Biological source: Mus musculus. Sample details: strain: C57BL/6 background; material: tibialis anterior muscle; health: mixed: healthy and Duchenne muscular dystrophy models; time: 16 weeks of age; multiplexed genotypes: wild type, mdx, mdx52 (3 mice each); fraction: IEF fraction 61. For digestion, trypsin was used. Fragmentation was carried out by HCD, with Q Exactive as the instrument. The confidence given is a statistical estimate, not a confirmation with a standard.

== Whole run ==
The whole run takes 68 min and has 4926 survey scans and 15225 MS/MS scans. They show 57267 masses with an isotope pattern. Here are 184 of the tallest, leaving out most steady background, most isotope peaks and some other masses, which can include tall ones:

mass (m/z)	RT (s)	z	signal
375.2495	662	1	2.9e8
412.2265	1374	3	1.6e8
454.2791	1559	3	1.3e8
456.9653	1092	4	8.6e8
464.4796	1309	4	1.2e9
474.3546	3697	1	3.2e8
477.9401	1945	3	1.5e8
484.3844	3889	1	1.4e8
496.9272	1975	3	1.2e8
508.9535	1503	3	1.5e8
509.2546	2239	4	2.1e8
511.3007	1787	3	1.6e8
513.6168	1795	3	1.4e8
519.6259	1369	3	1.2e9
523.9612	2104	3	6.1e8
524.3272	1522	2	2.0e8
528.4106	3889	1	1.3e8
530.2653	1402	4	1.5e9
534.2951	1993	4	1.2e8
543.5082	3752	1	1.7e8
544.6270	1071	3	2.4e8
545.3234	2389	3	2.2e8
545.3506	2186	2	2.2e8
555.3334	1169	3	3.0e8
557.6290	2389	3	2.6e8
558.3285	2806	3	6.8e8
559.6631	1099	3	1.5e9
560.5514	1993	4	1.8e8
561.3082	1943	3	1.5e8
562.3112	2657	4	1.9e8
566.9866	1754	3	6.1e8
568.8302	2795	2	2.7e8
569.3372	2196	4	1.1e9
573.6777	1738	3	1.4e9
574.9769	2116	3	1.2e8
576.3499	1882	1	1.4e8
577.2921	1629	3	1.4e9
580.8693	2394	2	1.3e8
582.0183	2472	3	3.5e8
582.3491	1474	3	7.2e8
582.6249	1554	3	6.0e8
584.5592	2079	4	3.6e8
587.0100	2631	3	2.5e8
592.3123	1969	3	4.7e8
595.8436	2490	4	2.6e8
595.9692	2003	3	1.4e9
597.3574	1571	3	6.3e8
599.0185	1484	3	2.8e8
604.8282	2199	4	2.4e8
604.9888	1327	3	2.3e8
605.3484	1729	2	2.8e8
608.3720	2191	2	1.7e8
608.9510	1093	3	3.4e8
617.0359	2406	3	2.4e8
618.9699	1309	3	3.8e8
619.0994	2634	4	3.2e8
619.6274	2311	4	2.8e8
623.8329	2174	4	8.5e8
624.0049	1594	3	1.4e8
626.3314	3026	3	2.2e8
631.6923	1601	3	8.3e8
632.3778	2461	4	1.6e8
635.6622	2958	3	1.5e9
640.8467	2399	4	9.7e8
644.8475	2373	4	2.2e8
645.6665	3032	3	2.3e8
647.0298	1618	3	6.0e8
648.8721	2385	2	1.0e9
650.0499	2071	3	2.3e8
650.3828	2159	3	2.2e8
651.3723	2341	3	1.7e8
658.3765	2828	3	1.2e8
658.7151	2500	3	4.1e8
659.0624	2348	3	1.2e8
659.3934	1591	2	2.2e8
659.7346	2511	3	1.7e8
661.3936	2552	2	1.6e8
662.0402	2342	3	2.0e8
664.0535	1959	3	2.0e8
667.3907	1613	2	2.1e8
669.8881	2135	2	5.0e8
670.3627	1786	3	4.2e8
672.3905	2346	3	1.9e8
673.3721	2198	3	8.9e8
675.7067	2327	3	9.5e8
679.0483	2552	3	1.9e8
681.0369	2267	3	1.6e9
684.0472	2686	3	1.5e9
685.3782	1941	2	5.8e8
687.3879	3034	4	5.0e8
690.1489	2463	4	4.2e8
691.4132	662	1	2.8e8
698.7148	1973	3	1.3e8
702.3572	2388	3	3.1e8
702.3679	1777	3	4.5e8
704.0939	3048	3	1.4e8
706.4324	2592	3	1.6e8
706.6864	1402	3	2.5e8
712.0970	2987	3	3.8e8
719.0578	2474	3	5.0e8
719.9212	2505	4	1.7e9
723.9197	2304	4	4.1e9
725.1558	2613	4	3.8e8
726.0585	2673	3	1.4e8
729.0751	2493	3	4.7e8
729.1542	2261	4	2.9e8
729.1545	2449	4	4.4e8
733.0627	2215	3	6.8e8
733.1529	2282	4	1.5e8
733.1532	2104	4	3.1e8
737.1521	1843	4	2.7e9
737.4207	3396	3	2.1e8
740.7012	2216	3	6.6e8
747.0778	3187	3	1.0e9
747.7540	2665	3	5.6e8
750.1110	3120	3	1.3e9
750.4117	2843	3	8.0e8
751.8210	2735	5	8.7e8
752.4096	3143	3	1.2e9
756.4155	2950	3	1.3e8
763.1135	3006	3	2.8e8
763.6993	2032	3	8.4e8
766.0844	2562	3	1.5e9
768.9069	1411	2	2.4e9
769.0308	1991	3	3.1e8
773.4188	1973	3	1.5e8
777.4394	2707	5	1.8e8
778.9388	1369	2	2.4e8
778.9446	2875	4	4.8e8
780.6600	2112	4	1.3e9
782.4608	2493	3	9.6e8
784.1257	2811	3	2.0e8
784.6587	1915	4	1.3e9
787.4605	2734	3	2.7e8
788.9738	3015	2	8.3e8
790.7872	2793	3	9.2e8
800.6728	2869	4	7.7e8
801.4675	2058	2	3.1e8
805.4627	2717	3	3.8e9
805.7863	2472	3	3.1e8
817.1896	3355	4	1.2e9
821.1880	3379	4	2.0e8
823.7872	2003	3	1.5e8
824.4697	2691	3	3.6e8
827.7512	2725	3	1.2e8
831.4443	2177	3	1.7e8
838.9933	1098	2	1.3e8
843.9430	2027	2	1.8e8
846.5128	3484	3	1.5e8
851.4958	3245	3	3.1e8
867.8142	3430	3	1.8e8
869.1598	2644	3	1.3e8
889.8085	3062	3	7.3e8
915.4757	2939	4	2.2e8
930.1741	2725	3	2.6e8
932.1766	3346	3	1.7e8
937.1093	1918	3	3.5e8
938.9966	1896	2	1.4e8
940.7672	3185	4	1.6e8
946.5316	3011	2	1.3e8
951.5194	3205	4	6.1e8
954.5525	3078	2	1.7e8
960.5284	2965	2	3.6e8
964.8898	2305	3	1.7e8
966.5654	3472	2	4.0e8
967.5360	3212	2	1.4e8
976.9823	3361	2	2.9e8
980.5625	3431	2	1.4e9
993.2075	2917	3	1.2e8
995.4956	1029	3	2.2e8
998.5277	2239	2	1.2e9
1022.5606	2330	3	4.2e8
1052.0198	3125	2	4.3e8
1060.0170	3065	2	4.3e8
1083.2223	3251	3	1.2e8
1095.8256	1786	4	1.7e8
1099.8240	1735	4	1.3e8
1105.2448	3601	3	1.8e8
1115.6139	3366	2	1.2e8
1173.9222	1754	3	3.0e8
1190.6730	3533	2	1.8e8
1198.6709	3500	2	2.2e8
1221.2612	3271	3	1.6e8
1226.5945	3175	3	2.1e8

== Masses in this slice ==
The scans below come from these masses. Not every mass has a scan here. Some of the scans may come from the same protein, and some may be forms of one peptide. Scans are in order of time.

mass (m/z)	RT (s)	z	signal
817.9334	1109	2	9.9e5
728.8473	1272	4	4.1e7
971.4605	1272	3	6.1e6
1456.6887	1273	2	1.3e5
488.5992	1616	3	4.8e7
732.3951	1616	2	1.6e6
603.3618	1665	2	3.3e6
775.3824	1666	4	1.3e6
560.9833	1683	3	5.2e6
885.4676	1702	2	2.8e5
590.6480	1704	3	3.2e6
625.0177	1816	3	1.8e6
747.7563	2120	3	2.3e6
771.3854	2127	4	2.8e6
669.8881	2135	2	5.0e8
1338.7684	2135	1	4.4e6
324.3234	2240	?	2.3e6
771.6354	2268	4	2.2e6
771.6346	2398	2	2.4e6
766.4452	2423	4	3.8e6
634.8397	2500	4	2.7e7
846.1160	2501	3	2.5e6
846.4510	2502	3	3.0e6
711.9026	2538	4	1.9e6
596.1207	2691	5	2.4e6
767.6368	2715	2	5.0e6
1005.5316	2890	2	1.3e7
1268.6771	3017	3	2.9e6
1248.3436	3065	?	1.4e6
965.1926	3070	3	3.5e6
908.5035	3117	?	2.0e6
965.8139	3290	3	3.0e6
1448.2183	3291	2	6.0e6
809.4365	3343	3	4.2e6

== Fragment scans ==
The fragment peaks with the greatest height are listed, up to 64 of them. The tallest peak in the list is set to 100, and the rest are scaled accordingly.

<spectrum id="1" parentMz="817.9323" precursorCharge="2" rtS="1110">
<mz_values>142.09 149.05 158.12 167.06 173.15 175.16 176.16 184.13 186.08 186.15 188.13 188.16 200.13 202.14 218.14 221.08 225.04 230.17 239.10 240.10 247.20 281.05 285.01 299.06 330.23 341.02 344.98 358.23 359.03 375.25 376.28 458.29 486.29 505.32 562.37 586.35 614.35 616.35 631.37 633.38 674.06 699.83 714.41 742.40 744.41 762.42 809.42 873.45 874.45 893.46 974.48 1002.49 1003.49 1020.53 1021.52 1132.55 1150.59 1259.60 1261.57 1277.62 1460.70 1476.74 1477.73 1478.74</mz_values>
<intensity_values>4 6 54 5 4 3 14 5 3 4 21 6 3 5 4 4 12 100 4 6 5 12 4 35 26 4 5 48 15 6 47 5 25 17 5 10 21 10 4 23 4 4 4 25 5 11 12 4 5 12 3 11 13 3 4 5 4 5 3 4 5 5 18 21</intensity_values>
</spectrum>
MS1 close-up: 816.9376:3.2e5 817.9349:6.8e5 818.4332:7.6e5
Call: (+229.16)-QQQQMEQEK(+229.16) (prob. 0.99)
Assignments:
whole tag 230.17
b(1) 358.23
y(1) 376.28
a(1) 330.23
b(2) 486.29
b(4) 742.40
y(3) 633.38
b(3) 614.35
y(2) 505.32
b(6) isotope 1003.49
y(5) 893.46
parent-NH3++ 809.42
y(4) 762.42
b(6) 1002.49
y(3)-NH3 616.35
a(3) 586.35
b(8) 1259.60
y(4)-H2O 744.41
y(7)-NH3 1132.55
a(2) 458.29
y(6) 1021.52
a(4) 714.41
b(5) 873.45
y(8) 1277.62

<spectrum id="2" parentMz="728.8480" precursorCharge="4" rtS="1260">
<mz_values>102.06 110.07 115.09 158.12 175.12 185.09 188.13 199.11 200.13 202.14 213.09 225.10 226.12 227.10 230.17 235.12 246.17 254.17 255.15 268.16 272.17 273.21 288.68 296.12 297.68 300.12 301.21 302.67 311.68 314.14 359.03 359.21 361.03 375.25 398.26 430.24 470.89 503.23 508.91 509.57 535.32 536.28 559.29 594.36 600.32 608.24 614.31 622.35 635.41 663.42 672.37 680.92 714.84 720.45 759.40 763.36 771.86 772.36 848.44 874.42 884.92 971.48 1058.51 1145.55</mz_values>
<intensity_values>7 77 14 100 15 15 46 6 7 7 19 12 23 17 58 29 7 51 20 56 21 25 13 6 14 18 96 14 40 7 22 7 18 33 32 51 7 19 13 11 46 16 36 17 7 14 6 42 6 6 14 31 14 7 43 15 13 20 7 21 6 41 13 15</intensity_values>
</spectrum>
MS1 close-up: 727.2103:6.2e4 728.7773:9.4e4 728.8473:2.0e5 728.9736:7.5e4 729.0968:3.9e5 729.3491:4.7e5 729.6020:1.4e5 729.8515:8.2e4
Call: (+229.16)-APHSPESPGHSDNPQSSPDSLEASPR (prob. 0.99)
Assignments:
b(1) 301.21
imm H 110.07
whole tag 230.17
b(3)++ 268.16
y(4) 430.24
b(3) 535.32
y(7) 759.40
b(4) 622.35
y(9) 971.48
b(4)++ 311.68
y(5) 559.29
b(2) 398.26
internal PH 235.12
a(1) 273.21
internal PQ 226.12
y(2) 272.17
y(8) 874.42
y(2)-NH3 255.15
b(13)++ isotope 772.36
internal PD 213.09
internal SPD 300.12
a(4) 594.36
internal PE 227.10
b(9)-H2O++ 536.28
y(11) 1145.55
b(13)-NH3++ 763.36
y(1) 175.12
internal SP 185.09
y(6) 672.37
b(12)++ 714.84
internal PGHSDN 608.24
b(4)-H2O++ 302.67
y(10) 1058.51
b(13)++ 771.86
internal HS 225.10
internal SPE 314.14
y(3) 359.21
b(6) 848.44
imm E 102.06
internal PE-CO 199.11
internal SPE-H2O 296.12

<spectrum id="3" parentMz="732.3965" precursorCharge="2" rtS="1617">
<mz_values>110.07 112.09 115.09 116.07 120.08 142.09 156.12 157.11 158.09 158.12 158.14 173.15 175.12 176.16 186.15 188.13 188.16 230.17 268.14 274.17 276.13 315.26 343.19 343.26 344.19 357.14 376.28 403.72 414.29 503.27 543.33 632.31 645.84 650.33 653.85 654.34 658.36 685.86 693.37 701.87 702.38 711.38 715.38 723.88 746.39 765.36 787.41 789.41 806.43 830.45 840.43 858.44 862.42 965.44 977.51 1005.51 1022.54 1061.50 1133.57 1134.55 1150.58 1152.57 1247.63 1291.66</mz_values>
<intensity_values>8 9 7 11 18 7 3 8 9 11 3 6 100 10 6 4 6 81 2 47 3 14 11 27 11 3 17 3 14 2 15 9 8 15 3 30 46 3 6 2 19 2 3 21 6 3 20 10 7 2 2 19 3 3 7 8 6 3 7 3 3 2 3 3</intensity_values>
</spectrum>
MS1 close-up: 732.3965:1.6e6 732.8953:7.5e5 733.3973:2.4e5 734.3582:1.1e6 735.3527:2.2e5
Call: (+229.16)-LAEDEAFQRR (prob. 0.99)
Assignments:
y(1) 175.12
whole tag 230.17
b(4) 658.36
b(1) 343.26
parent-NH3++ 723.88
b(5) 787.41
b(6) 858.44
imm F 120.08
b(3) 543.33
a(1) 315.26
b(2) 414.29
y(6)-NH3 789.41
y(1)-NH3 158.09
imm R-NH3 112.09
b(7) 1005.51
y(1)-H2O 157.11
a(7) 977.51
y(6) 806.43
b(8) 1133.57
internal FQ 276.13
y(6)++ 403.72
b(6)-H2O 840.43
internal AFQR 503.27

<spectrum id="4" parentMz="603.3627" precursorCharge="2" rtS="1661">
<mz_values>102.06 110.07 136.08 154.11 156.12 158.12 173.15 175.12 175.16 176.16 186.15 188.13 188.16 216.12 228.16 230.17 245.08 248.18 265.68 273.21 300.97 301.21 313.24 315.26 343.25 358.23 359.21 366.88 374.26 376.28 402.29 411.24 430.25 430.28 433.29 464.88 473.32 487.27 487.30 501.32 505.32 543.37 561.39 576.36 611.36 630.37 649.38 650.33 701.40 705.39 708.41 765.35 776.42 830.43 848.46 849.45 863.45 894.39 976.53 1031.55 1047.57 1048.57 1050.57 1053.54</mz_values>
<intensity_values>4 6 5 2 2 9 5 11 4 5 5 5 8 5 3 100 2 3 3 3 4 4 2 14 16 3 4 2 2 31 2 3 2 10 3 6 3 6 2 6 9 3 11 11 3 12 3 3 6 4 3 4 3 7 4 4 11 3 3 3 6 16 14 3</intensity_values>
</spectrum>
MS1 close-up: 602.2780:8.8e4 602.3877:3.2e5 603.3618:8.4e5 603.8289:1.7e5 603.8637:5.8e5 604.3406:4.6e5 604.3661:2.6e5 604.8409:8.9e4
Call: (+229.16)-LSAEAEK(+229.16) (prob. 0.99)
Assignments:
whole tag 230.17
y(1) 376.28
b(1) 343.25
a(1) 315.26
b(4) 630.37
y(6) 863.45
y(3) 576.36
b(2) 430.28
y(2) 505.32
b(6) 830.43
b(5) 701.40
b(3) 501.32
imm E 102.06
y(4) 705.39
y(5) 776.42
a(3) 473.32
y(2)-H2O 487.30
a(2) 402.29

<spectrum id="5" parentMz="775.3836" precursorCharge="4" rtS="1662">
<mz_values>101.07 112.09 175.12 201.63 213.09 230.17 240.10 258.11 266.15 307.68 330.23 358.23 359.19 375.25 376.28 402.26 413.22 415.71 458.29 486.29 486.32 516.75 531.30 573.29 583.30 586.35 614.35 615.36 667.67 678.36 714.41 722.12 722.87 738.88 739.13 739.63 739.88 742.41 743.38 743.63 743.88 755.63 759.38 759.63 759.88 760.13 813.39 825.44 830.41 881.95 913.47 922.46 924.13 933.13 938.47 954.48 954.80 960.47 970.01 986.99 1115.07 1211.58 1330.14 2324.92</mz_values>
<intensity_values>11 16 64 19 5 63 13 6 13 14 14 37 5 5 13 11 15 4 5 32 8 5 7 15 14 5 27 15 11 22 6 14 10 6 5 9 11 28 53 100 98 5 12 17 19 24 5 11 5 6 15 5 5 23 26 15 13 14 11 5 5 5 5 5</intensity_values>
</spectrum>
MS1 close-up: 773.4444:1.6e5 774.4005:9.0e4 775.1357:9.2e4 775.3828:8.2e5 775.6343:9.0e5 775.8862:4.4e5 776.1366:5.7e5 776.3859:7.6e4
Call: (+229.16)-QQQQM(+15.99)EQEK(+229.16)QELM(+15.99)ASMEEARR (prob. 0.35); (+229.16)-QQQQM(+15.99)EQEK(+229.16)QELMASM(+15.99)EEARR (prob. 0.30); (+229.16)-QQQQMEQEK(+229.16)QELM(+15.99)ASM(+15.99)EEARR (prob. 0.20)
Assignments (best match):
y(1) 175.12
whole tag 230.17
b(1) 358.23
b(2) 486.29
b(4) 742.41
b(3) 614.35
parent-CH4SO++++ 3rd isotope 760.13
y(3)++ 201.63
parent-CH4SO++++ 2nd isotope 759.88
parent-CH4SO++++ isotope 759.63
imm R-NH3 112.09
b(6)-CH4SO 954.48
a(1) 330.23
y(4)++ 266.15
parent-CH4SO++++ 759.38
imm Q 101.07
y(3) 402.26
b(5)-CH4SO 825.44
y(4) 531.30
a(4) 714.41
b(16)-NH3++ 1211.58
a(3) 586.35
a(2) 458.29

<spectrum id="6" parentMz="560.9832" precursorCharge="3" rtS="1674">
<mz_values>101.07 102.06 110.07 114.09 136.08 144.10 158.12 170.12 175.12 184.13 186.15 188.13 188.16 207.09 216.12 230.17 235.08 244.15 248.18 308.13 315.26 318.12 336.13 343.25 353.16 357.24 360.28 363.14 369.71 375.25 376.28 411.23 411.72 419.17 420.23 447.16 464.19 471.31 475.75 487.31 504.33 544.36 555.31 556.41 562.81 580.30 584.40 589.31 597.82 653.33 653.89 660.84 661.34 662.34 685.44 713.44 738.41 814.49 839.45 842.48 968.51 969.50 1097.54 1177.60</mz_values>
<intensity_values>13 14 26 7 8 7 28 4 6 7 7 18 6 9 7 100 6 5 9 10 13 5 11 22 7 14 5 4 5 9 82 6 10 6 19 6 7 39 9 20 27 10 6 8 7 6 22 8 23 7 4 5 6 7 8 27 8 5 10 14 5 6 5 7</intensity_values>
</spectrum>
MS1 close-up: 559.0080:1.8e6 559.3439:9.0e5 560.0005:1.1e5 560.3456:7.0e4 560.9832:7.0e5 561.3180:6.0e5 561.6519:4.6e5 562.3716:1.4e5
Call: (+229.16)-LQLEETD(-18.01)HQK(+229.16) (prob. 0.85)
Assignments:
whole tag 230.17
y(1) 376.28
b(2) 471.31
b(4) 713.44
y(2) 504.33
imm H 110.07
b(3) 584.40
b(1) 343.25
y(2)-NH3 487.31
y(5)++ 420.23
imm E 102.06
b(5) 842.48
imm Q 101.07
a(1) 315.26
internal TD(-18.01)H 336.13
y(5)-NH3++ 411.72
y(5) 839.45
internal D(-18.01)H-CO 207.09
y(6)-H2O++ 475.75
b(8)++ 589.31
a(3) 556.41
y(4) 738.41
a(4) 685.44
b(8) 1177.60
b(9)++ 653.33
internal TD(-18.01)HQ 464.19
y(9)-NH3++ 661.34
internal D(-18.01)H 235.08
parent-NH3+++ 555.31
y(5)-H2O++ 411.23
b(8)-H2O++ 580.30
y(6) 968.51
y(4)++ 369.71
y(7) 1097.54
internal TD(-18.01)H-H2O 318.12
a(5) 814.49
y(2)-NH3++ 244.15
y(9)-H2O++ 660.84
internal D(-18.01)HQ 363.14

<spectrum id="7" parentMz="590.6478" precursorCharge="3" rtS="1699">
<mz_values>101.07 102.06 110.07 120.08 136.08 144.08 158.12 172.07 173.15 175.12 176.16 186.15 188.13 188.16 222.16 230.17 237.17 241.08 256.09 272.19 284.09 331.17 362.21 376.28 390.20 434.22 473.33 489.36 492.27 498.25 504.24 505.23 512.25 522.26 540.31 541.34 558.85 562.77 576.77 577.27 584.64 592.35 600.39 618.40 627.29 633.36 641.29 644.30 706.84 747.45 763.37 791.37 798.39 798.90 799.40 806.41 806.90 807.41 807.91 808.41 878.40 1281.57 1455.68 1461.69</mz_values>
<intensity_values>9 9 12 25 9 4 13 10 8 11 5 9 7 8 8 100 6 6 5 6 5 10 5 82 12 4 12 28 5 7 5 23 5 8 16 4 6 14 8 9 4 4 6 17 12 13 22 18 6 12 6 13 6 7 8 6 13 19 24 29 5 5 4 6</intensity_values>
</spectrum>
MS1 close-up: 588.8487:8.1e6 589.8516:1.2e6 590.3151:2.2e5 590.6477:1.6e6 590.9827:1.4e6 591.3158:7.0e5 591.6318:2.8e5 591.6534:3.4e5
Call: (+229.16)-C(+57.02)DRFSQEEIK(+229.16) (prob. 0.99)
Assignments:
whole tag 230.17
y(1) 376.28
y(2) 489.36
imm F 120.08
b(2) 505.23
b(8)++ 641.29
b(3)-NH3 644.30
y(3) 618.40
y(8)++ 633.36
b(4)-NH3 791.37
y(4) 747.45
b(1) 390.20
b(3)++ 331.17
imm E 102.06
imm Q 101.07
b(7)++ isotope 577.27
b(7)++ 576.77
y(3)-H2O 600.39
b(8) 1281.57
b(5)-NH3 878.40
a(1) 362.21
b(6)++ 512.25
parent-H2O+++ 584.64

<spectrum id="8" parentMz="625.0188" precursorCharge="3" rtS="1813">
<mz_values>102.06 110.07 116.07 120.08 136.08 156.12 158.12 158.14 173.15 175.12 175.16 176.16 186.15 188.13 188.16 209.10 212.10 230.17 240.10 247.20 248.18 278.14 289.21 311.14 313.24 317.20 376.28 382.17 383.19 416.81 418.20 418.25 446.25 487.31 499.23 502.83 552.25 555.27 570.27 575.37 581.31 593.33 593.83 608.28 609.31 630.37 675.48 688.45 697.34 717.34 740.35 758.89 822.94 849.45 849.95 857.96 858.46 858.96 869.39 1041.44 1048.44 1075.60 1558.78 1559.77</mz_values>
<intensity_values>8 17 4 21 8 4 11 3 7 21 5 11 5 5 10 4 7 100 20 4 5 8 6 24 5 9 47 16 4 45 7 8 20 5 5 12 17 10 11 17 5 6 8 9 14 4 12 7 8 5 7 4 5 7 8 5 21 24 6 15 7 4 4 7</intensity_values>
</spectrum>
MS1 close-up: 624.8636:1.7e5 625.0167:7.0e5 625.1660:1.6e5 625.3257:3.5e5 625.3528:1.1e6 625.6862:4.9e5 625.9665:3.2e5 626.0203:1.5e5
Call: (+229.16)-SEYMEGDVK(+229.16)K(+229.16) (prob. 0.99)
Assignments:
whole tag 230.17
y(1) 376.28
y(3)++ 416.81
b(2) 446.25
b(7) 1041.44
b(3) 609.31
y(5)++ 502.83
b(1) 317.20
imm E 102.06
a(2) 418.25
imm Y 136.08
b(4) 740.35
a(1) 289.21
b(5) 869.39
a(3) 581.31

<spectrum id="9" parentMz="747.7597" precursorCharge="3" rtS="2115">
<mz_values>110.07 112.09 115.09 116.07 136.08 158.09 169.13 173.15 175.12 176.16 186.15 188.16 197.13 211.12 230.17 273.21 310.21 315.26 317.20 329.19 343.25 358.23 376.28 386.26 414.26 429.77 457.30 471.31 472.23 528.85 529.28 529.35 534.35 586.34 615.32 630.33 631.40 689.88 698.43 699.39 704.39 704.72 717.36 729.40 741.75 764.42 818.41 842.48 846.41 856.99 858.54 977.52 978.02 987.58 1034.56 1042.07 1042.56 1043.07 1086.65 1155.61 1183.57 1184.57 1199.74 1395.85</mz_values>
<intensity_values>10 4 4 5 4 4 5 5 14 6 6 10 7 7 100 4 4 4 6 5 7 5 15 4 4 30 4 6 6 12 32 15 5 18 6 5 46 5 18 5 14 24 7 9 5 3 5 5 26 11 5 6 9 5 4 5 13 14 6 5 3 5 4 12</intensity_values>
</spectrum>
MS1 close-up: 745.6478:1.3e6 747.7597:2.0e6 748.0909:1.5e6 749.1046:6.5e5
Call: (+229.16)-PSDTSEPVLVEARPGTK(+229.16) (prob. 0.90)
Assignments:
whole tag 230.17
y(4) 631.40
b(3) 529.28
y(6)++ 429.77
b(6) 846.41
y(11)++ 698.43
y(1) 376.28
y(11) 1395.85
y(14)++ 856.99
b(5) 717.36
y(8) 1086.65
y(6) 858.54
a(6) 818.41
b(9) 1155.61
b(4) 630.33
y(7) 987.58
parent-H2O+++ 741.75
y(3) 534.35
b(2) 414.26
imm R-NH3 112.09
internal PVL 310.21
a(2) 386.26
y(9) 1199.74

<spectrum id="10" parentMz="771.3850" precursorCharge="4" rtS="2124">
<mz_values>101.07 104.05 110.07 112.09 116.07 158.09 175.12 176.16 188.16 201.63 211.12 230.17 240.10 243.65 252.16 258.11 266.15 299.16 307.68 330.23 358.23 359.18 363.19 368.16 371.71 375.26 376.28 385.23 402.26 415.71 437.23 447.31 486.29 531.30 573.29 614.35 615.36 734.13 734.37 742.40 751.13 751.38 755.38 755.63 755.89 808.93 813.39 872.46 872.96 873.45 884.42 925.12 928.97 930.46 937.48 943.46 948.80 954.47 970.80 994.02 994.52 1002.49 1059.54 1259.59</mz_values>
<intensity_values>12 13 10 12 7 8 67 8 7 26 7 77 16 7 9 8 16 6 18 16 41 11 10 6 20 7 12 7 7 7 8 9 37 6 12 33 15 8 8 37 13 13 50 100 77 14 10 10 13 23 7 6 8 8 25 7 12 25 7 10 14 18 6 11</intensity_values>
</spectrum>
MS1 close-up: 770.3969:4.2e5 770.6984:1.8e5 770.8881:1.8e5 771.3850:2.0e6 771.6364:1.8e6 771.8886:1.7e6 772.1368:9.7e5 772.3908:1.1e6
Against scan 1, this peptide measures about 1447.66 Da heavier. Recurring here: that scan's b(1), b(2), b(3), b(4), b(5), b(6) and b(8).
Call: (+229.16)-QQQQMEQEK(+229.16)QELMASM(+15.99)EEARR (prob. 0.60); (+229.16)-QQQQMEQEK(+229.16)QELM(+15.99)ASMEEARR (prob. 0.35)
Assignments (best match):
parent-CH4SO++++ isotope 755.63
parent-CH4SO++++ 2nd isotope 755.89
whole tag 230.17
y(1) 175.12
parent-CH4SO++++ 755.38
b(1) 358.23
b(2) 486.29
b(4) 742.40
b(3) 614.35
y(3)++ 201.63
b(11)++ 937.48
b(5) 873.45
b(6) 1002.49
y(4)++ 266.15
a(1) 330.23
b(12)++ isotope 994.52
b(9)++ 808.93
imm M 104.05
b(10)++ 872.96
imm Q 101.07
imm R-NH3 112.09
b(8) 1259.59
b(12)++ 994.02
b(11)-NH3++ 928.97
y(1)-NH3 158.09
y(3)-NH3 385.23
y(3) 402.26
y(4) 531.30
b(13)++ 1059.54

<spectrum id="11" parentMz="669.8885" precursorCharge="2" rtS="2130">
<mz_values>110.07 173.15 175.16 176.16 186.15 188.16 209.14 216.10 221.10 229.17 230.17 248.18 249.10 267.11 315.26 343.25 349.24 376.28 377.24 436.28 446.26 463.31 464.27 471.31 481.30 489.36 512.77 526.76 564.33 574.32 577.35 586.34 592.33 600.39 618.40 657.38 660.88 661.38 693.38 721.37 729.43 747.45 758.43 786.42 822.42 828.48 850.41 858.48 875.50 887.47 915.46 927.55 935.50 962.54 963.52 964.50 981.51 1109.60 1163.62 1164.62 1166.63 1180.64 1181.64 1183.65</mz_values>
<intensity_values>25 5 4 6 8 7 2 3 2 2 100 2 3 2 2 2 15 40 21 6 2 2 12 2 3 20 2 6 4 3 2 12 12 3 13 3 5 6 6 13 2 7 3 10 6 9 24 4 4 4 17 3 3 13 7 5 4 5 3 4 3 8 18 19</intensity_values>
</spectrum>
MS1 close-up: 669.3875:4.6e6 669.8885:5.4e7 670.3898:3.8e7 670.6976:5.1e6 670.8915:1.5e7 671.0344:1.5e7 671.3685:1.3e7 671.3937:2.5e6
Relative to scan 7, the neutral mass is about 431.16 Da lighter. The peaks in common include scan 7's y(1), y(2), y(3) and y(4). Moved by the same mass: that scan's b(8) to 850.41 (b(5) here).
Call: (+229.16)-FSQEEIK(+229.16) (prob. 0.98)
Assignments:
whole tag 230.17
y(1) 376.28
b(5) 850.41
b(1) 377.24
y(2) 489.36
a(1) 349.24
y(3) 618.40
b(4) 721.37
y(6) 962.54
b(2) 464.27
b(3) 592.33
y(4) 747.45
a(5) 822.42
a(4) 693.38
parent-NH3++ 661.38
a(2) 436.28
parent-H2O++ 660.88
y(5)-NH3 858.48
a(3) 564.33
y(5) 875.50
internal SQ 216.10
y(3)-H2O 600.39
b(3)-H2O 574.32
b(2)-H2O 446.26
y(4)-H2O 729.43

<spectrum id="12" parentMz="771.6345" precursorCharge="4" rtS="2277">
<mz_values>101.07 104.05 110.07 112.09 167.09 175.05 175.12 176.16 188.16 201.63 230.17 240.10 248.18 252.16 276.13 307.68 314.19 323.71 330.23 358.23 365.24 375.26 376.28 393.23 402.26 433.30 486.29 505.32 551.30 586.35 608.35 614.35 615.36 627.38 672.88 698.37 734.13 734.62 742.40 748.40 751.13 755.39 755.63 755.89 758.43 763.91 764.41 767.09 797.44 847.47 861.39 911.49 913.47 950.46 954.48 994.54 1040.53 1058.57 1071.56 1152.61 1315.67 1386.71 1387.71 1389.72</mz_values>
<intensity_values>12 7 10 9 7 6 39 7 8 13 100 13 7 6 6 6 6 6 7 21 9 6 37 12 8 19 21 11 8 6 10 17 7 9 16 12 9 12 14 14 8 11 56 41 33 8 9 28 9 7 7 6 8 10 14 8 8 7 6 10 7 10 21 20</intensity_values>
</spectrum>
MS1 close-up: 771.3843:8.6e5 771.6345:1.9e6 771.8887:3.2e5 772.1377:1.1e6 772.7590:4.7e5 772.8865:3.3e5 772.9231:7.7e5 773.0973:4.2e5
Call: (+229.16)-QQQQM(+15.99)EQEK(+229.16)QELMASMEEARR isolated at M+1 (prob. 0.50); (+229.16)-QQQQMEQEK(+229.16)QELM(+15.99)ASMEEARR isolated at M+1 (prob. 0.30)
Assignments (best match):
whole tag 230.17
parent-CH4SO++++ isotope 755.63
parent-CH4SO++++ 2nd isotope 755.89
y(1) 175.12
b(2) 486.29
b(1) 358.23
b(3) 614.35
b(6)-CH4SO 954.48
b(4) 742.40
y(3)++ 201.63
imm Q 101.07
parent-CH4SO++++ 755.39
imm R-NH3 112.09
y(3) 402.26
a(1) 330.23
imm M 104.05
y(7)-NH3 861.39
a(3) 586.35
y(2)-NH3 314.19

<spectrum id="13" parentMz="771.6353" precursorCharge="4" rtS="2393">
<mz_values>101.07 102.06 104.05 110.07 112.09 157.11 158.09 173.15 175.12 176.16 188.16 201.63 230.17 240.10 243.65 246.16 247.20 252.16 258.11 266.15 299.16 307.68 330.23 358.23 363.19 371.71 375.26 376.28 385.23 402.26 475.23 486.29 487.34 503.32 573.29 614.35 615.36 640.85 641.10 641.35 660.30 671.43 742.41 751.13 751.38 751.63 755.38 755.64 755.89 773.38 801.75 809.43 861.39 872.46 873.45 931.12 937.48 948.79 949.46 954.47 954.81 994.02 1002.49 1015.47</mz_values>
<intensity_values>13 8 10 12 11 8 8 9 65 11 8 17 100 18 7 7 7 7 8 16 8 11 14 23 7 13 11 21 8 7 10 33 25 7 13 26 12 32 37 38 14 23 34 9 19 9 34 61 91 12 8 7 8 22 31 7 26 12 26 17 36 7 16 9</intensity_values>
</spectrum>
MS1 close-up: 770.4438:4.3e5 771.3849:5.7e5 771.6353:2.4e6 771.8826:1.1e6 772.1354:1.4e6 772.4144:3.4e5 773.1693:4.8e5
Call: (+229.16)-QQQQMEQEK(+229.16)QELM(+15.99)ASMEEARR isolated at M+1 (prob. 0.98)
Assignments:
whole tag 230.17
parent-CH4SO++++ 2nd isotope 755.89
y(1) 175.12
parent-CH4SO++++ isotope 755.64
b(4) 742.41
parent-CH4SO++++ 755.38
b(2) 486.29
b(5) 873.45
y(8) 949.46
b(3) 614.35
b(11)++ 937.48
b(1) 358.23
y(3)++ 201.63
b(6) 1002.49
y(4)++ 266.15
a(1) 330.23
imm Q 101.07
imm R-NH3 112.09
y(8)++ 475.23
imm M 104.05
y(3)-NH3 385.23
y(7)-NH3 861.39
imm E 102.06
y(1)-H2O 157.11
y(1)-NH3 158.09
y(3) 402.26
b(12)++ 994.02

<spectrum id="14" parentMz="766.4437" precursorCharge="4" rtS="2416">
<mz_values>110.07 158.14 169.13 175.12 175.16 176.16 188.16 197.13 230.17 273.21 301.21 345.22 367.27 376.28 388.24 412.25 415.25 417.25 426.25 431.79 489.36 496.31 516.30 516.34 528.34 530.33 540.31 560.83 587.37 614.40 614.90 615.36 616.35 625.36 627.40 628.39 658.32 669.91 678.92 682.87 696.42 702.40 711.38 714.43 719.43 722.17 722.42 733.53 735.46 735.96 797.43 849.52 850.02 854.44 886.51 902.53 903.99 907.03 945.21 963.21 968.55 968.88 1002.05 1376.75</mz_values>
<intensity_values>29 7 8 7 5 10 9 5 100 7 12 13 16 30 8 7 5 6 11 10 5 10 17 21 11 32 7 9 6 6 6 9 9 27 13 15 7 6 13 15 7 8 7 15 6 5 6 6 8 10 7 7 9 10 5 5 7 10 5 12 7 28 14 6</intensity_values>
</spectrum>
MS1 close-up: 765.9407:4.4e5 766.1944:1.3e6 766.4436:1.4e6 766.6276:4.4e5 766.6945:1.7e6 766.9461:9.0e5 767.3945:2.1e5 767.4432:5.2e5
Call: (+229.16)-ASQVSK(+229.16)PVTLIDDEEEEK(+229.16)K(+229.16) isolated at M+1 (prob. 0.99)
Assignments:
whole tag 230.17
b(6)++ 530.33
y(1) 376.28
y(6)++ 625.36
b(3) 516.30
y(2)++ 367.27
y(7)++ 682.87
b(8)++ 628.39
y(13)++ 1002.05
b(9)++ 678.92
b(1) 301.21
b(10)++ isotope 735.96
b(13)++ 907.03
y(4)++ 496.31
y(3)++ 431.79
y(5)++ 560.83
b(12)++ isotope 850.02
y(6)-H2O++ 616.35
b(2) 388.24
b(10)++ 735.46
internal PV-CO 169.13
b(5) 702.40
b(12)++ 849.52
a(1) 273.21
y(11)++ 903.99
b(9)-H2O++ 669.91
y(2) 733.53
internal PV 197.13

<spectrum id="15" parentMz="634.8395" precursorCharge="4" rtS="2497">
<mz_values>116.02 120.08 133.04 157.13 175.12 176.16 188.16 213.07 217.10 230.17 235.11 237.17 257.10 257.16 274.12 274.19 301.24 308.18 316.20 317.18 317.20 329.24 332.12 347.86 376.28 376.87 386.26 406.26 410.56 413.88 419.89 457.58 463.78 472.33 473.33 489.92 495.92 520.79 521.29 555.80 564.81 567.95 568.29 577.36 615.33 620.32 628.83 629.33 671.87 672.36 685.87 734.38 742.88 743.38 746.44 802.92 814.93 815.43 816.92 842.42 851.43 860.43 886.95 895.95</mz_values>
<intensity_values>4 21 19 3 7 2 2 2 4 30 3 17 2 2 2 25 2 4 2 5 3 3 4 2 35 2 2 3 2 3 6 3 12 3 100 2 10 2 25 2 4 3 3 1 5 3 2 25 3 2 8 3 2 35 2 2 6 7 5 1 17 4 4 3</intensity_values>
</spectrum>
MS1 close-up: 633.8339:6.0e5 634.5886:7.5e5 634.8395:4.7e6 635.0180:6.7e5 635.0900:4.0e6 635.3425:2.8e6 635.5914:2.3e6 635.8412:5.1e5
Call: (+229.16)-SHK(+229.16)DDSELDFSALC(+57.02)PK(+229.16) (prob. 0.99)
Assignments:
y(2) 473.33
y(1) 376.28
b(9)++ 743.38
whole tag 230.17
b(7)++ 629.33
b(5)++ 521.29
imm F 120.08
imm C(cam) 133.04
y(2)++ 237.17
b(11)-H2O++ 851.43
b(4)++ 463.78
b(9)+++ 495.92
b(8)++ 685.87
b(7)+++ 419.89
b(10)++ 816.92
y(3)++ 317.18
internal FS-H2O 217.10
b(12)-H2O++ 886.95
b(11)++ 860.43
b(6)++ 564.81
b(9)-H2O++ 734.38
internal FS 235.11
b(1) 317.20
b(3)++ 406.26
b(7)-H2O++ 620.32
b(8)+++ 457.58
b(12)++ 895.95
b(5)+++ 347.86
internal LC(+57.02) 274.12
b(6)+++ 376.87
b(6)-H2O++ 555.80
y(4) 746.44

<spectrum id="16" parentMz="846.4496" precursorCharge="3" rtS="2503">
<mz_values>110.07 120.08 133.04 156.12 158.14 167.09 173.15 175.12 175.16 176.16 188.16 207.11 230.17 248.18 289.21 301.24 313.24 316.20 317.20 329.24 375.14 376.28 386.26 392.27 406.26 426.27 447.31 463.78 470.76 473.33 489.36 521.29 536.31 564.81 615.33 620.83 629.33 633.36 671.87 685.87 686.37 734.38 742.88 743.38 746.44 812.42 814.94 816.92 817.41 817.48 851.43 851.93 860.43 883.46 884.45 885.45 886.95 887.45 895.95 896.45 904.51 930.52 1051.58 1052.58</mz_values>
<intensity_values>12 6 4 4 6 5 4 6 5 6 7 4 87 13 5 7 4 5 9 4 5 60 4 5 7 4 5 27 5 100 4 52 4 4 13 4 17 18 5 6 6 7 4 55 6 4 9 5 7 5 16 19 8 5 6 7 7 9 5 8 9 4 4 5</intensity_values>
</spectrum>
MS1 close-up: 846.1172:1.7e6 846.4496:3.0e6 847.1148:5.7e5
Call: (+229.16)-SHK(+229.16)DDSELDFSALC(+57.02)PK(+229.16) isolated at M+1 (prob. 0.99)
Assignments:
y(2) 473.33
whole tag 230.17
y(1) 376.28
b(9)++ 743.38
b(5)++ 521.29
b(4)++ 463.78
b(11)-NH3++ 851.93
y(3) 633.36
b(7)++ 629.33
b(11)-H2O++ 851.43
imm H 110.07
y(6) 904.51
b(1) 317.20
b(12)-NH3++ 887.45
b(11)++ 860.43
b(12)++ isotope 896.45
b(3)++ 406.26
b(10)++ isotope 817.41
b(12)-H2O++ 886.95
b(9)-H2O++ 734.38
imm F 120.08
y(4) 746.44
b(8)++ isotope 686.37
b(8)++ 685.87
y(5) 817.48
b(12)++ 895.95
y(7) isotope 1052.58
a(1) 289.21
b(10)++ 816.92
b(6)++ 564.81
a(2) 426.27
imm C(cam) 133.04
y(7) 1051.58

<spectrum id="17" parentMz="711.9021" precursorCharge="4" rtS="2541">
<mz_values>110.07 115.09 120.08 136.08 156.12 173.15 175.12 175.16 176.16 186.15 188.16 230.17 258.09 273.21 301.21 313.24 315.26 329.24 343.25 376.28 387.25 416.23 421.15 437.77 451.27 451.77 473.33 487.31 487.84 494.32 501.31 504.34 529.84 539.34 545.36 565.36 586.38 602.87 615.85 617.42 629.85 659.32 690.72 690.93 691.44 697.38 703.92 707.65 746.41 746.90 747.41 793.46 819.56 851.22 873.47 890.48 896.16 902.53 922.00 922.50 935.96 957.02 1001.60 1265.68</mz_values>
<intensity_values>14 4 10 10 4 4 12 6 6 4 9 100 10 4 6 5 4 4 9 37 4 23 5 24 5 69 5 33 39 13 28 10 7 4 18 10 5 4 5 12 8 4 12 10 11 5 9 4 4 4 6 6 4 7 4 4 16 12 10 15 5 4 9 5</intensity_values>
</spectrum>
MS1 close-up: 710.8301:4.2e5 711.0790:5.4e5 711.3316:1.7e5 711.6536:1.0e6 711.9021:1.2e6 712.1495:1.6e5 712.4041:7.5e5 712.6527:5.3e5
Call: (+229.16)-ADK(+229.16)EVPC(+57.02)YAFDDK(+229.16)LQK(+229.16) isolated at M+1 (prob. 0.99)
Assignments:
whole tag 230.17
b(4)++ 451.77
y(4)++ 487.84
y(1) 376.28
y(2)-NH3 487.31
b(5)++ 501.31
b(2) 416.23
y(5)++ 545.36
y(11)++ isotope 922.50
b(4) 902.53
y(3) 617.42
y(11)++ 922.00
y(2) 504.34
imm F 120.08
internal PC(+57.02) 258.09
imm Y 136.08
b(5) 1001.60
b(7)++ 629.85
b(1) 301.21
y(9)++ 793.46
internal K(+229.16)EV 586.38
internal PC(+57.02)Y 421.15
y(7)+++ 451.27
b(3)++ 387.25
y(10)++ 873.47
a(1) 273.21
y(6)++ 602.87
b(9)++ 746.90

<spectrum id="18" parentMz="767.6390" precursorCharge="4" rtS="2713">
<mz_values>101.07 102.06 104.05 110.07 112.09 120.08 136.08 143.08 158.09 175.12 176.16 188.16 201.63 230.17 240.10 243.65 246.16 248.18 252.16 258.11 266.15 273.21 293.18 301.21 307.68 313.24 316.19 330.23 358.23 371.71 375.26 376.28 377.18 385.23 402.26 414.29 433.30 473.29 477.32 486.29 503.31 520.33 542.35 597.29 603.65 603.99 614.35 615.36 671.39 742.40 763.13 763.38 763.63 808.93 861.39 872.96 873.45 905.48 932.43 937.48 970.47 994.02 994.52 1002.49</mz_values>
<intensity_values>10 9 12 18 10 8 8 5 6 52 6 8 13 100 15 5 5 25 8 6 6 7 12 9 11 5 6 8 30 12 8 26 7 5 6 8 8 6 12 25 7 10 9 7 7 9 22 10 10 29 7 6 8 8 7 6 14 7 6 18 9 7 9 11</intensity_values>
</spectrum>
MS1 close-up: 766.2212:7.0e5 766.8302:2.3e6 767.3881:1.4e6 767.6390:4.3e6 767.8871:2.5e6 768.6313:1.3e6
Call: (+229.16)-QQQQMEQEK(+229.16)QELMASMEEARR isolated at M+1 (prob. 0.99)
Assignments:
whole tag 230.17
y(1) 175.12
b(1) 358.23
b(4) 742.40
b(2) 486.29
b(3) 614.35
b(11)++ 937.48
b(5) 873.45
y(3)++ 201.63
imm M 104.05
b(6) 1002.49
imm Q 101.07
internal QEK(+229.16) 615.36
imm R-NH3 112.09
b(12)++ isotope 994.52
imm E 102.06
b(9)++ 808.93
a(1) 330.23
parent-NH3++++ 2nd isotope 763.63
parent-NH3++++ 763.13
y(7)-NH3 861.39
y(10)++ 597.29
b(12)++ 994.02
y(3) 402.26
y(4)++ 266.15
b(10)++ 872.96
parent-NH3++++ isotope 763.38
y(8)-NH3 932.43
y(1)-NH3 158.09
y(3)-NH3 385.23

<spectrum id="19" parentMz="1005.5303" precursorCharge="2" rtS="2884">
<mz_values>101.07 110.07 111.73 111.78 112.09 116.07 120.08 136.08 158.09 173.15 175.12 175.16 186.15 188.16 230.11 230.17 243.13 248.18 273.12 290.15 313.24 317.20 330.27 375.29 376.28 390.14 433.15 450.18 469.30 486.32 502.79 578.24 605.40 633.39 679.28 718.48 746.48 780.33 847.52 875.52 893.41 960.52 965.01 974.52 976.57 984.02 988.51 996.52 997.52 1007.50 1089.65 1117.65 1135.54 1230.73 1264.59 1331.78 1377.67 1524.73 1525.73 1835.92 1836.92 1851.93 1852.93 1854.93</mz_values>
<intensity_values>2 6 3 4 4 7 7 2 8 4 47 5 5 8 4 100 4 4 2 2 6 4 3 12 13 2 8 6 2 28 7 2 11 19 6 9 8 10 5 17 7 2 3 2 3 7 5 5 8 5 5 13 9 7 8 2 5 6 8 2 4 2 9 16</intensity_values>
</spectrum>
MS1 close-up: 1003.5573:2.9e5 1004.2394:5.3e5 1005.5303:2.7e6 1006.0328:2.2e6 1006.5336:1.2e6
Call: (+229.16)-KQFLEELLTTQC(+57.02)DR (prob. 0.70); K(+229.16)QFLEELLTTQC(+57.02)DR (prob. 0.30)
Assignments (best match):
whole tag 230.17
y(1) 175.12
b(2) 486.32
b(3) 633.39
b(5) 875.52
b(7) 1117.65
a(3) 605.40
y(6) 780.33
y(9) 1135.54
a(4) 718.48
b(4) 746.48
y(3)-NH3 433.15
y(1)-NH3 158.09
y(10) 1264.59
y(12) isotope 1525.73
imm F 120.08
y(7) 893.41
b(8) 1230.73
y(12) 1524.73
y(5) 679.28
y(3) 450.18
y(11) 1377.67
parent-H2O++ 996.52
a(5) 847.52
a(7) 1089.65
internal TQ 230.11
internal LE 243.13
imm R-NH3 112.09
a(1) 330.27
y(4) 578.24
b(2)-NH3 469.30
internal TQC(+57.02) 390.14
imm Q 101.07
y(2)-NH3 273.12
y(2) 290.15
b(9) 1331.78

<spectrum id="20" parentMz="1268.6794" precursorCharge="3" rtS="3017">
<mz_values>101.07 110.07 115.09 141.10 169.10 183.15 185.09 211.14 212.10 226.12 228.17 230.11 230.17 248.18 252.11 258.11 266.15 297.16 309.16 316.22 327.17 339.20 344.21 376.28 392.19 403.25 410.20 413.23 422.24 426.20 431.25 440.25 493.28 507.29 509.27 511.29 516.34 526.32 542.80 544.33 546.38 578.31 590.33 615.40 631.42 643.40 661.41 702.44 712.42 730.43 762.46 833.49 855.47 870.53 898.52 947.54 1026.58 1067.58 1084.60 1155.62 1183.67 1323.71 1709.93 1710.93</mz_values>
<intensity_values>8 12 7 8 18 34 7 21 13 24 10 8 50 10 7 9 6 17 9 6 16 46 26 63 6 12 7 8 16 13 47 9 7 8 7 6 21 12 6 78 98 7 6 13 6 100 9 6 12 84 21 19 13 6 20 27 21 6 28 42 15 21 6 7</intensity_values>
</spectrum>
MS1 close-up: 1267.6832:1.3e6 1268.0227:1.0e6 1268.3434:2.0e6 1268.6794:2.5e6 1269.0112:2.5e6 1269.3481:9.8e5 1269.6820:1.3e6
Call: (+229.16)-NSLVSPAQEPAPLQTAMEPQTTVVHNATDGIK(+229.16) isolated at M+1 (prob. 0.98)
Assignments:
b(4) 643.40
y(3) 546.38
b(5) 730.43
b(3) 544.33
y(1) 376.28
whole tag 230.17
b(2) 431.25
internal PLQ 339.20
b(9) 1155.62
internal PL-CO 183.15
y(8) 1084.60
y(7) 947.54
b(1) 344.21
internal PQ 226.12
b(8) 1026.58
internal PL 211.14
b(11) 1323.71
a(3) 516.34
y(5) 762.46
b(7) 898.52
y(6) 833.49
internal PA 169.10
internal PAQ 297.16
internal PQT 327.17
y(9) 1183.67
internal QT-H2O 212.10
internal PAQE 426.20
a(4) 615.40
y(14)++ 855.47
b(5)-H2O 712.42
imm H 110.07
b(3)-H2O 526.32
a(2) 403.25
y(4) 661.41
internal PLQT 440.25
internal PQT-H2O 309.16
internal QE 258.11
b(2)-H2O 413.23
imm Q 101.07
internal PA-CO 141.10
internal PAPLQ 507.29
internal QT 230.11
internal SP 185.09
y(14) isotope 1710.93
internal HN 252.11
a(7) 870.53
internal PAP 266.15
y(8)++ 542.80
y(14) 1709.93
y(8)-NH3 1067.58
a(5) 702.44
a(1) 316.22
internal PLQTA 511.29

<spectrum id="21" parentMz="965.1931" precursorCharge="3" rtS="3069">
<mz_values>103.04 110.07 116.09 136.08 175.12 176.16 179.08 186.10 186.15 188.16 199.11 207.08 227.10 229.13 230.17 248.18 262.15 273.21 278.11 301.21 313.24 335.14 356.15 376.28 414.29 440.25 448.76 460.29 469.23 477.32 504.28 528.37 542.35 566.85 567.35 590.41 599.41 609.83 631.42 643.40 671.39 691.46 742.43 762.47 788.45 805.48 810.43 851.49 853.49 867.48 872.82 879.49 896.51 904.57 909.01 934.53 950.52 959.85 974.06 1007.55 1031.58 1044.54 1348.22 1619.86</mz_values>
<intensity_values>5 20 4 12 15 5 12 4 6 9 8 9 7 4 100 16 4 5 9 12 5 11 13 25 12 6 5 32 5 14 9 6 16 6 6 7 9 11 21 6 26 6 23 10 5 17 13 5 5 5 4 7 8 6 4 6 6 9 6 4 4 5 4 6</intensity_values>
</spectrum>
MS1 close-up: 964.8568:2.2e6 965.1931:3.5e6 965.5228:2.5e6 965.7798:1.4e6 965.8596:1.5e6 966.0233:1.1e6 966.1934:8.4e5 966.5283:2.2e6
Call: (+229.16)-QLAEAHAQAK(+229.16)AQAELEAQELQ(+0.98)R isolated at M+1 (prob. 0.40); (+229.16)-QLAEAHAQAK(+229.16)AQAELEAQ(+0.98)ELQR isolated at M+1 (prob. 0.25)
Assignments (best match):
whole tag 230.17
b(4) 671.39
b(5) 742.43
imm H 110.07
b(3) 542.35
y(1) 175.12
b(6) 879.49
b(7) 950.52
b(6)++ 440.25
a(4) 643.40
b(12)++ 853.49
a(6) 851.49
y(16)++ 1007.55

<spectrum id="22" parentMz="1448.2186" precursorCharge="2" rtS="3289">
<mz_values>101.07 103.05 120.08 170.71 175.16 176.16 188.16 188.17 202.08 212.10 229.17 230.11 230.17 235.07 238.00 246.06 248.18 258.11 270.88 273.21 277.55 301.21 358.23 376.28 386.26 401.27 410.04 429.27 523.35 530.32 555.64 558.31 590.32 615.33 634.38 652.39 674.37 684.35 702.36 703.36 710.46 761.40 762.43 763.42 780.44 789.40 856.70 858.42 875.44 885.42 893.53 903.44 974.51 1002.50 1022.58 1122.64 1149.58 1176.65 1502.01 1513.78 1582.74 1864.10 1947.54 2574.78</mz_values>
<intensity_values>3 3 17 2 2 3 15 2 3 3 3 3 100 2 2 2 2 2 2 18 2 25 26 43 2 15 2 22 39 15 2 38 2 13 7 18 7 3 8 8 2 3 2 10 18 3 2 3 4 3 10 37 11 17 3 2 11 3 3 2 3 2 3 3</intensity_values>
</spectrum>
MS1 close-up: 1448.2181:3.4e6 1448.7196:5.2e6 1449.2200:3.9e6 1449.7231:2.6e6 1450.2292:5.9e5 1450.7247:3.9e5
Call: (+229.16)-AGAEGSSNVFSM(+15.99)FDQTQIQEFK(+229.16) (prob. 0.99)
Assignments:
whole tag 230.17
y(1) 376.28
y(2) 523.35
b(4) 558.31
b(8) 903.44
b(2) 358.23
b(1) 301.21
b(3) 429.27
a(1) 273.21
y(3) 652.39
y(4) 780.44
imm F 120.08
b(9) 1002.50
a(3) 401.27
a(4) 530.32
b(5) 615.33
b(10) 1149.58
a(9) 974.51
y(4)-NH3 763.42
y(5) 893.53
b(6) 702.36
a(6) 674.37
y(3)-H2O 634.38
a(8) 875.44
b(8)-H2O 885.42
b(7) 789.40
internal QT-H2O 212.10
b(6)-H2O 684.35
imm Q 101.07
a(7) 761.40
internal QT 230.11
internal SN 202.08
y(4)-H2O 762.43
internal QE 258.11
y(7) 1122.64
internal SM(+15.99) 235.07

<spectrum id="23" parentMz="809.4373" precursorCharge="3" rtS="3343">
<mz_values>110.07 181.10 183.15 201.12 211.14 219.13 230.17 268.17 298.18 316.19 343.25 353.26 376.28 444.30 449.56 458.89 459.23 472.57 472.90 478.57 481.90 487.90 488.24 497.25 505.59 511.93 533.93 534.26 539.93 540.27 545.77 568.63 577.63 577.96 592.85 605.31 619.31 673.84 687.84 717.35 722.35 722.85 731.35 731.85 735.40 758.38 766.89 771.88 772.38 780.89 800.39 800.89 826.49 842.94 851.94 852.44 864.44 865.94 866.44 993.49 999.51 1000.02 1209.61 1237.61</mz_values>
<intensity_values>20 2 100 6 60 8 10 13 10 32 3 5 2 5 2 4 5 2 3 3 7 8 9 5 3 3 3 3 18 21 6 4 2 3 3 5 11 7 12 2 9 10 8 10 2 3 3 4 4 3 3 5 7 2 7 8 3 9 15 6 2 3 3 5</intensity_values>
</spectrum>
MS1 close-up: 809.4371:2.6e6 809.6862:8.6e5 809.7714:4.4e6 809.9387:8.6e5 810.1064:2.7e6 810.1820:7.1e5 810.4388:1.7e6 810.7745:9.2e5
Call: (+229.16)-YRGEEEPFHSVGLPIGLPLS (prob. 0.99)
Assignments:
y(3) 316.19
imm H 110.07
b(13)++ isotope 866.44
internal GLP 268.17
b(9)++ 687.84
b(8)++ 619.31
b(10)-H2O++ isotope 722.85
y(3)-H2O 298.18
b(10)++ isotope 731.85
whole tag 230.17
b(6)-H2O++ 488.24
b(13)++ 865.94
b(10)-H2O++ 722.35
y(2) 219.13
b(10)++ 731.35
b(7)++ 545.77
b(6) 993.49
y(2)-H2O 201.12
b(8) 1237.61
b(12)-NH3++ 800.89
b(6)++ 497.25
b(11)-H2O++ isotope 772.38
b(11)-H2O++ 771.88
b(5) 864.44
b(16)++ isotope 1000.02
a(8) 1209.61
b(11)++ 780.89
b(12)-H2O++ 800.39
b(4) 735.40
b(16)++ 999.51

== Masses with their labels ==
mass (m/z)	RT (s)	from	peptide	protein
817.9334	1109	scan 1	(+229.16)-QQQQMEQEK(+229.16)	Plec
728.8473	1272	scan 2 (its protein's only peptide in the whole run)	(+229.16)-APHSPESPGHSDNPQSSPDSLEASPR	Perm1 (rests on one peptide)
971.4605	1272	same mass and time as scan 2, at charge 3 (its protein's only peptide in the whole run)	(+229.16)-APHSPESPGHSDNPQSSPDSLEASPR	Perm1 (rests on one peptide)
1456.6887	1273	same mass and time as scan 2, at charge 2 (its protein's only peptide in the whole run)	(+229.16)-APHSPESPGHSDNPQSSPDSLEASPR	Perm1 (rests on one peptide)
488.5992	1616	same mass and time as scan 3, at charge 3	(+229.16)-LAEDEAFQRR	Plec
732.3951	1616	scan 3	(+229.16)-LAEDEAFQRR	Plec
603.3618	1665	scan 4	(+229.16)-LSAEAEK(+229.16)	Plec
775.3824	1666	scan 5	(+229.16)-QQQQM(+15.99)EQEK(+229.16)QELM(+15.99)ASMEEARR (site uncertain)	Plec
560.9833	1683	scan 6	(+229.16)-LQLEETD(-18.01)HQK(+229.16)	Plec
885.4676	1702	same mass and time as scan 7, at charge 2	(+229.16)-C(+57.02)DRFSQEEIK(+229.16)	Myl11
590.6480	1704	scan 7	(+229.16)-C(+57.02)DRFSQEEIK(+229.16)	Myl11
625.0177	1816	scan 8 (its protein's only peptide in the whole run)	(+229.16)-SEYMEGDVK(+229.16)K(+229.16)	Anpep (rests on one peptide)
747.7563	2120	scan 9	(+229.16)-PSDTSEPVLVEARPGTK(+229.16)	Myom2
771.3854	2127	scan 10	(+229.16)-QQQQMEQEK(+229.16)QELMASM(+15.99)EEARR (site uncertain)	Plec
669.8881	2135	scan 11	(+229.16)-FSQEEIK(+229.16)	Myl11 (or a close relative)
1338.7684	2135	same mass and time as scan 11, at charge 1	(+229.16)-FSQEEIK(+229.16)	Myl11 (or a close relative)
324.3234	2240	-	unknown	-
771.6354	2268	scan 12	(+229.16)-QQQQM(+15.99)EQEK(+229.16)QELMASMEEARR isolated at M+1 (uncertain)	Plec, if the peptide is right
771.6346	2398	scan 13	(+229.16)-QQQQMEQEK(+229.16)QELM(+15.99)ASMEEARR isolated at M+1	Plec
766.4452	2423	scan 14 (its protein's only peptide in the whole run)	(+229.16)-ASQVSK(+229.16)PVTLIDDEEEEK(+229.16)K(+229.16) isolated at M+1	Styxl2 (rests on one peptide)
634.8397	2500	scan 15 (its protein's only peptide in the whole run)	(+229.16)-SHK(+229.16)DDSELDFSALC(+57.02)PK(+229.16)	Retreg1 (rests on one peptide)
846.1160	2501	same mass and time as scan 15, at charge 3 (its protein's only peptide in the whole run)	(+229.16)-SHK(+229.16)DDSELDFSALC(+57.02)PK(+229.16)	Retreg1 (rests on one peptide)
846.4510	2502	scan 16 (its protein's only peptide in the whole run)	(+229.16)-SHK(+229.16)DDSELDFSALC(+57.02)PK(+229.16) isolated at M+1	Retreg1 (rests on one peptide)
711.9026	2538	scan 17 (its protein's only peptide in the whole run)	(+229.16)-ADK(+229.16)EVPC(+57.02)YAFDDK(+229.16)LQK(+229.16) isolated at M+1	Igf2r (rests on one peptide)
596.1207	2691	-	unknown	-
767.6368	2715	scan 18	(+229.16)-QQQQMEQEK(+229.16)QELMASMEEARR isolated at M+1	Plec
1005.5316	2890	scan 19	(+229.16)-KQFLEELLTTQC(+57.02)DR (site uncertain)	Myl11
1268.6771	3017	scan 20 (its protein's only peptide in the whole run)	(+229.16)-NSLVSPAQEPAPLQTAMEPQTTVVHNATDGIK(+229.16) isolated at M+1	Camk2g (rests on one peptide)
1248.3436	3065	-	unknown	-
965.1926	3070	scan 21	(+229.16)-QLAEAHAQAK(+229.16)AQAELEAQELQ(+0.98)R isolated at M+1 (only a guess)	Plec, if the peptide is right
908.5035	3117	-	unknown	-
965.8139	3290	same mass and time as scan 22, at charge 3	(+229.16)-AGAEGSSNVFSM(+15.99)FDQTQIQEFK(+229.16)	Myl11
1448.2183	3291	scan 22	(+229.16)-AGAEGSSNVFSM(+15.99)FDQTQIQEFK(+229.16)	Myl11
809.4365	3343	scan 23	(+229.16)-YRGEEEPFHSVGLPIGLPLS	Myom2

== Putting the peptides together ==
- Scans 1, 3, 4, 5, 6, 10, 13 and 18: 5 peptides of Plectin (Plec, Q9QXS1). These scans cover residues 1188-1194, 2014-2023, 2338-2347 and 2682-2702 of its 4691 residues. Scans 12 and 21 may belong here too.
- Scans 7, 11, 19 and 22: 4 peptides of Myosin regulatory light chain 11 (Myl11, P97457). These scans cover residues 10-31 and 117-137 of its 169 residues. 1 of the peptides could also come from a close relative.
- Scans 9 and 23: 2 peptides of Myomesin 2 (Myom2, Q14BI5). These scans cover residues 249-268 and 898-914 of its 1463 residues.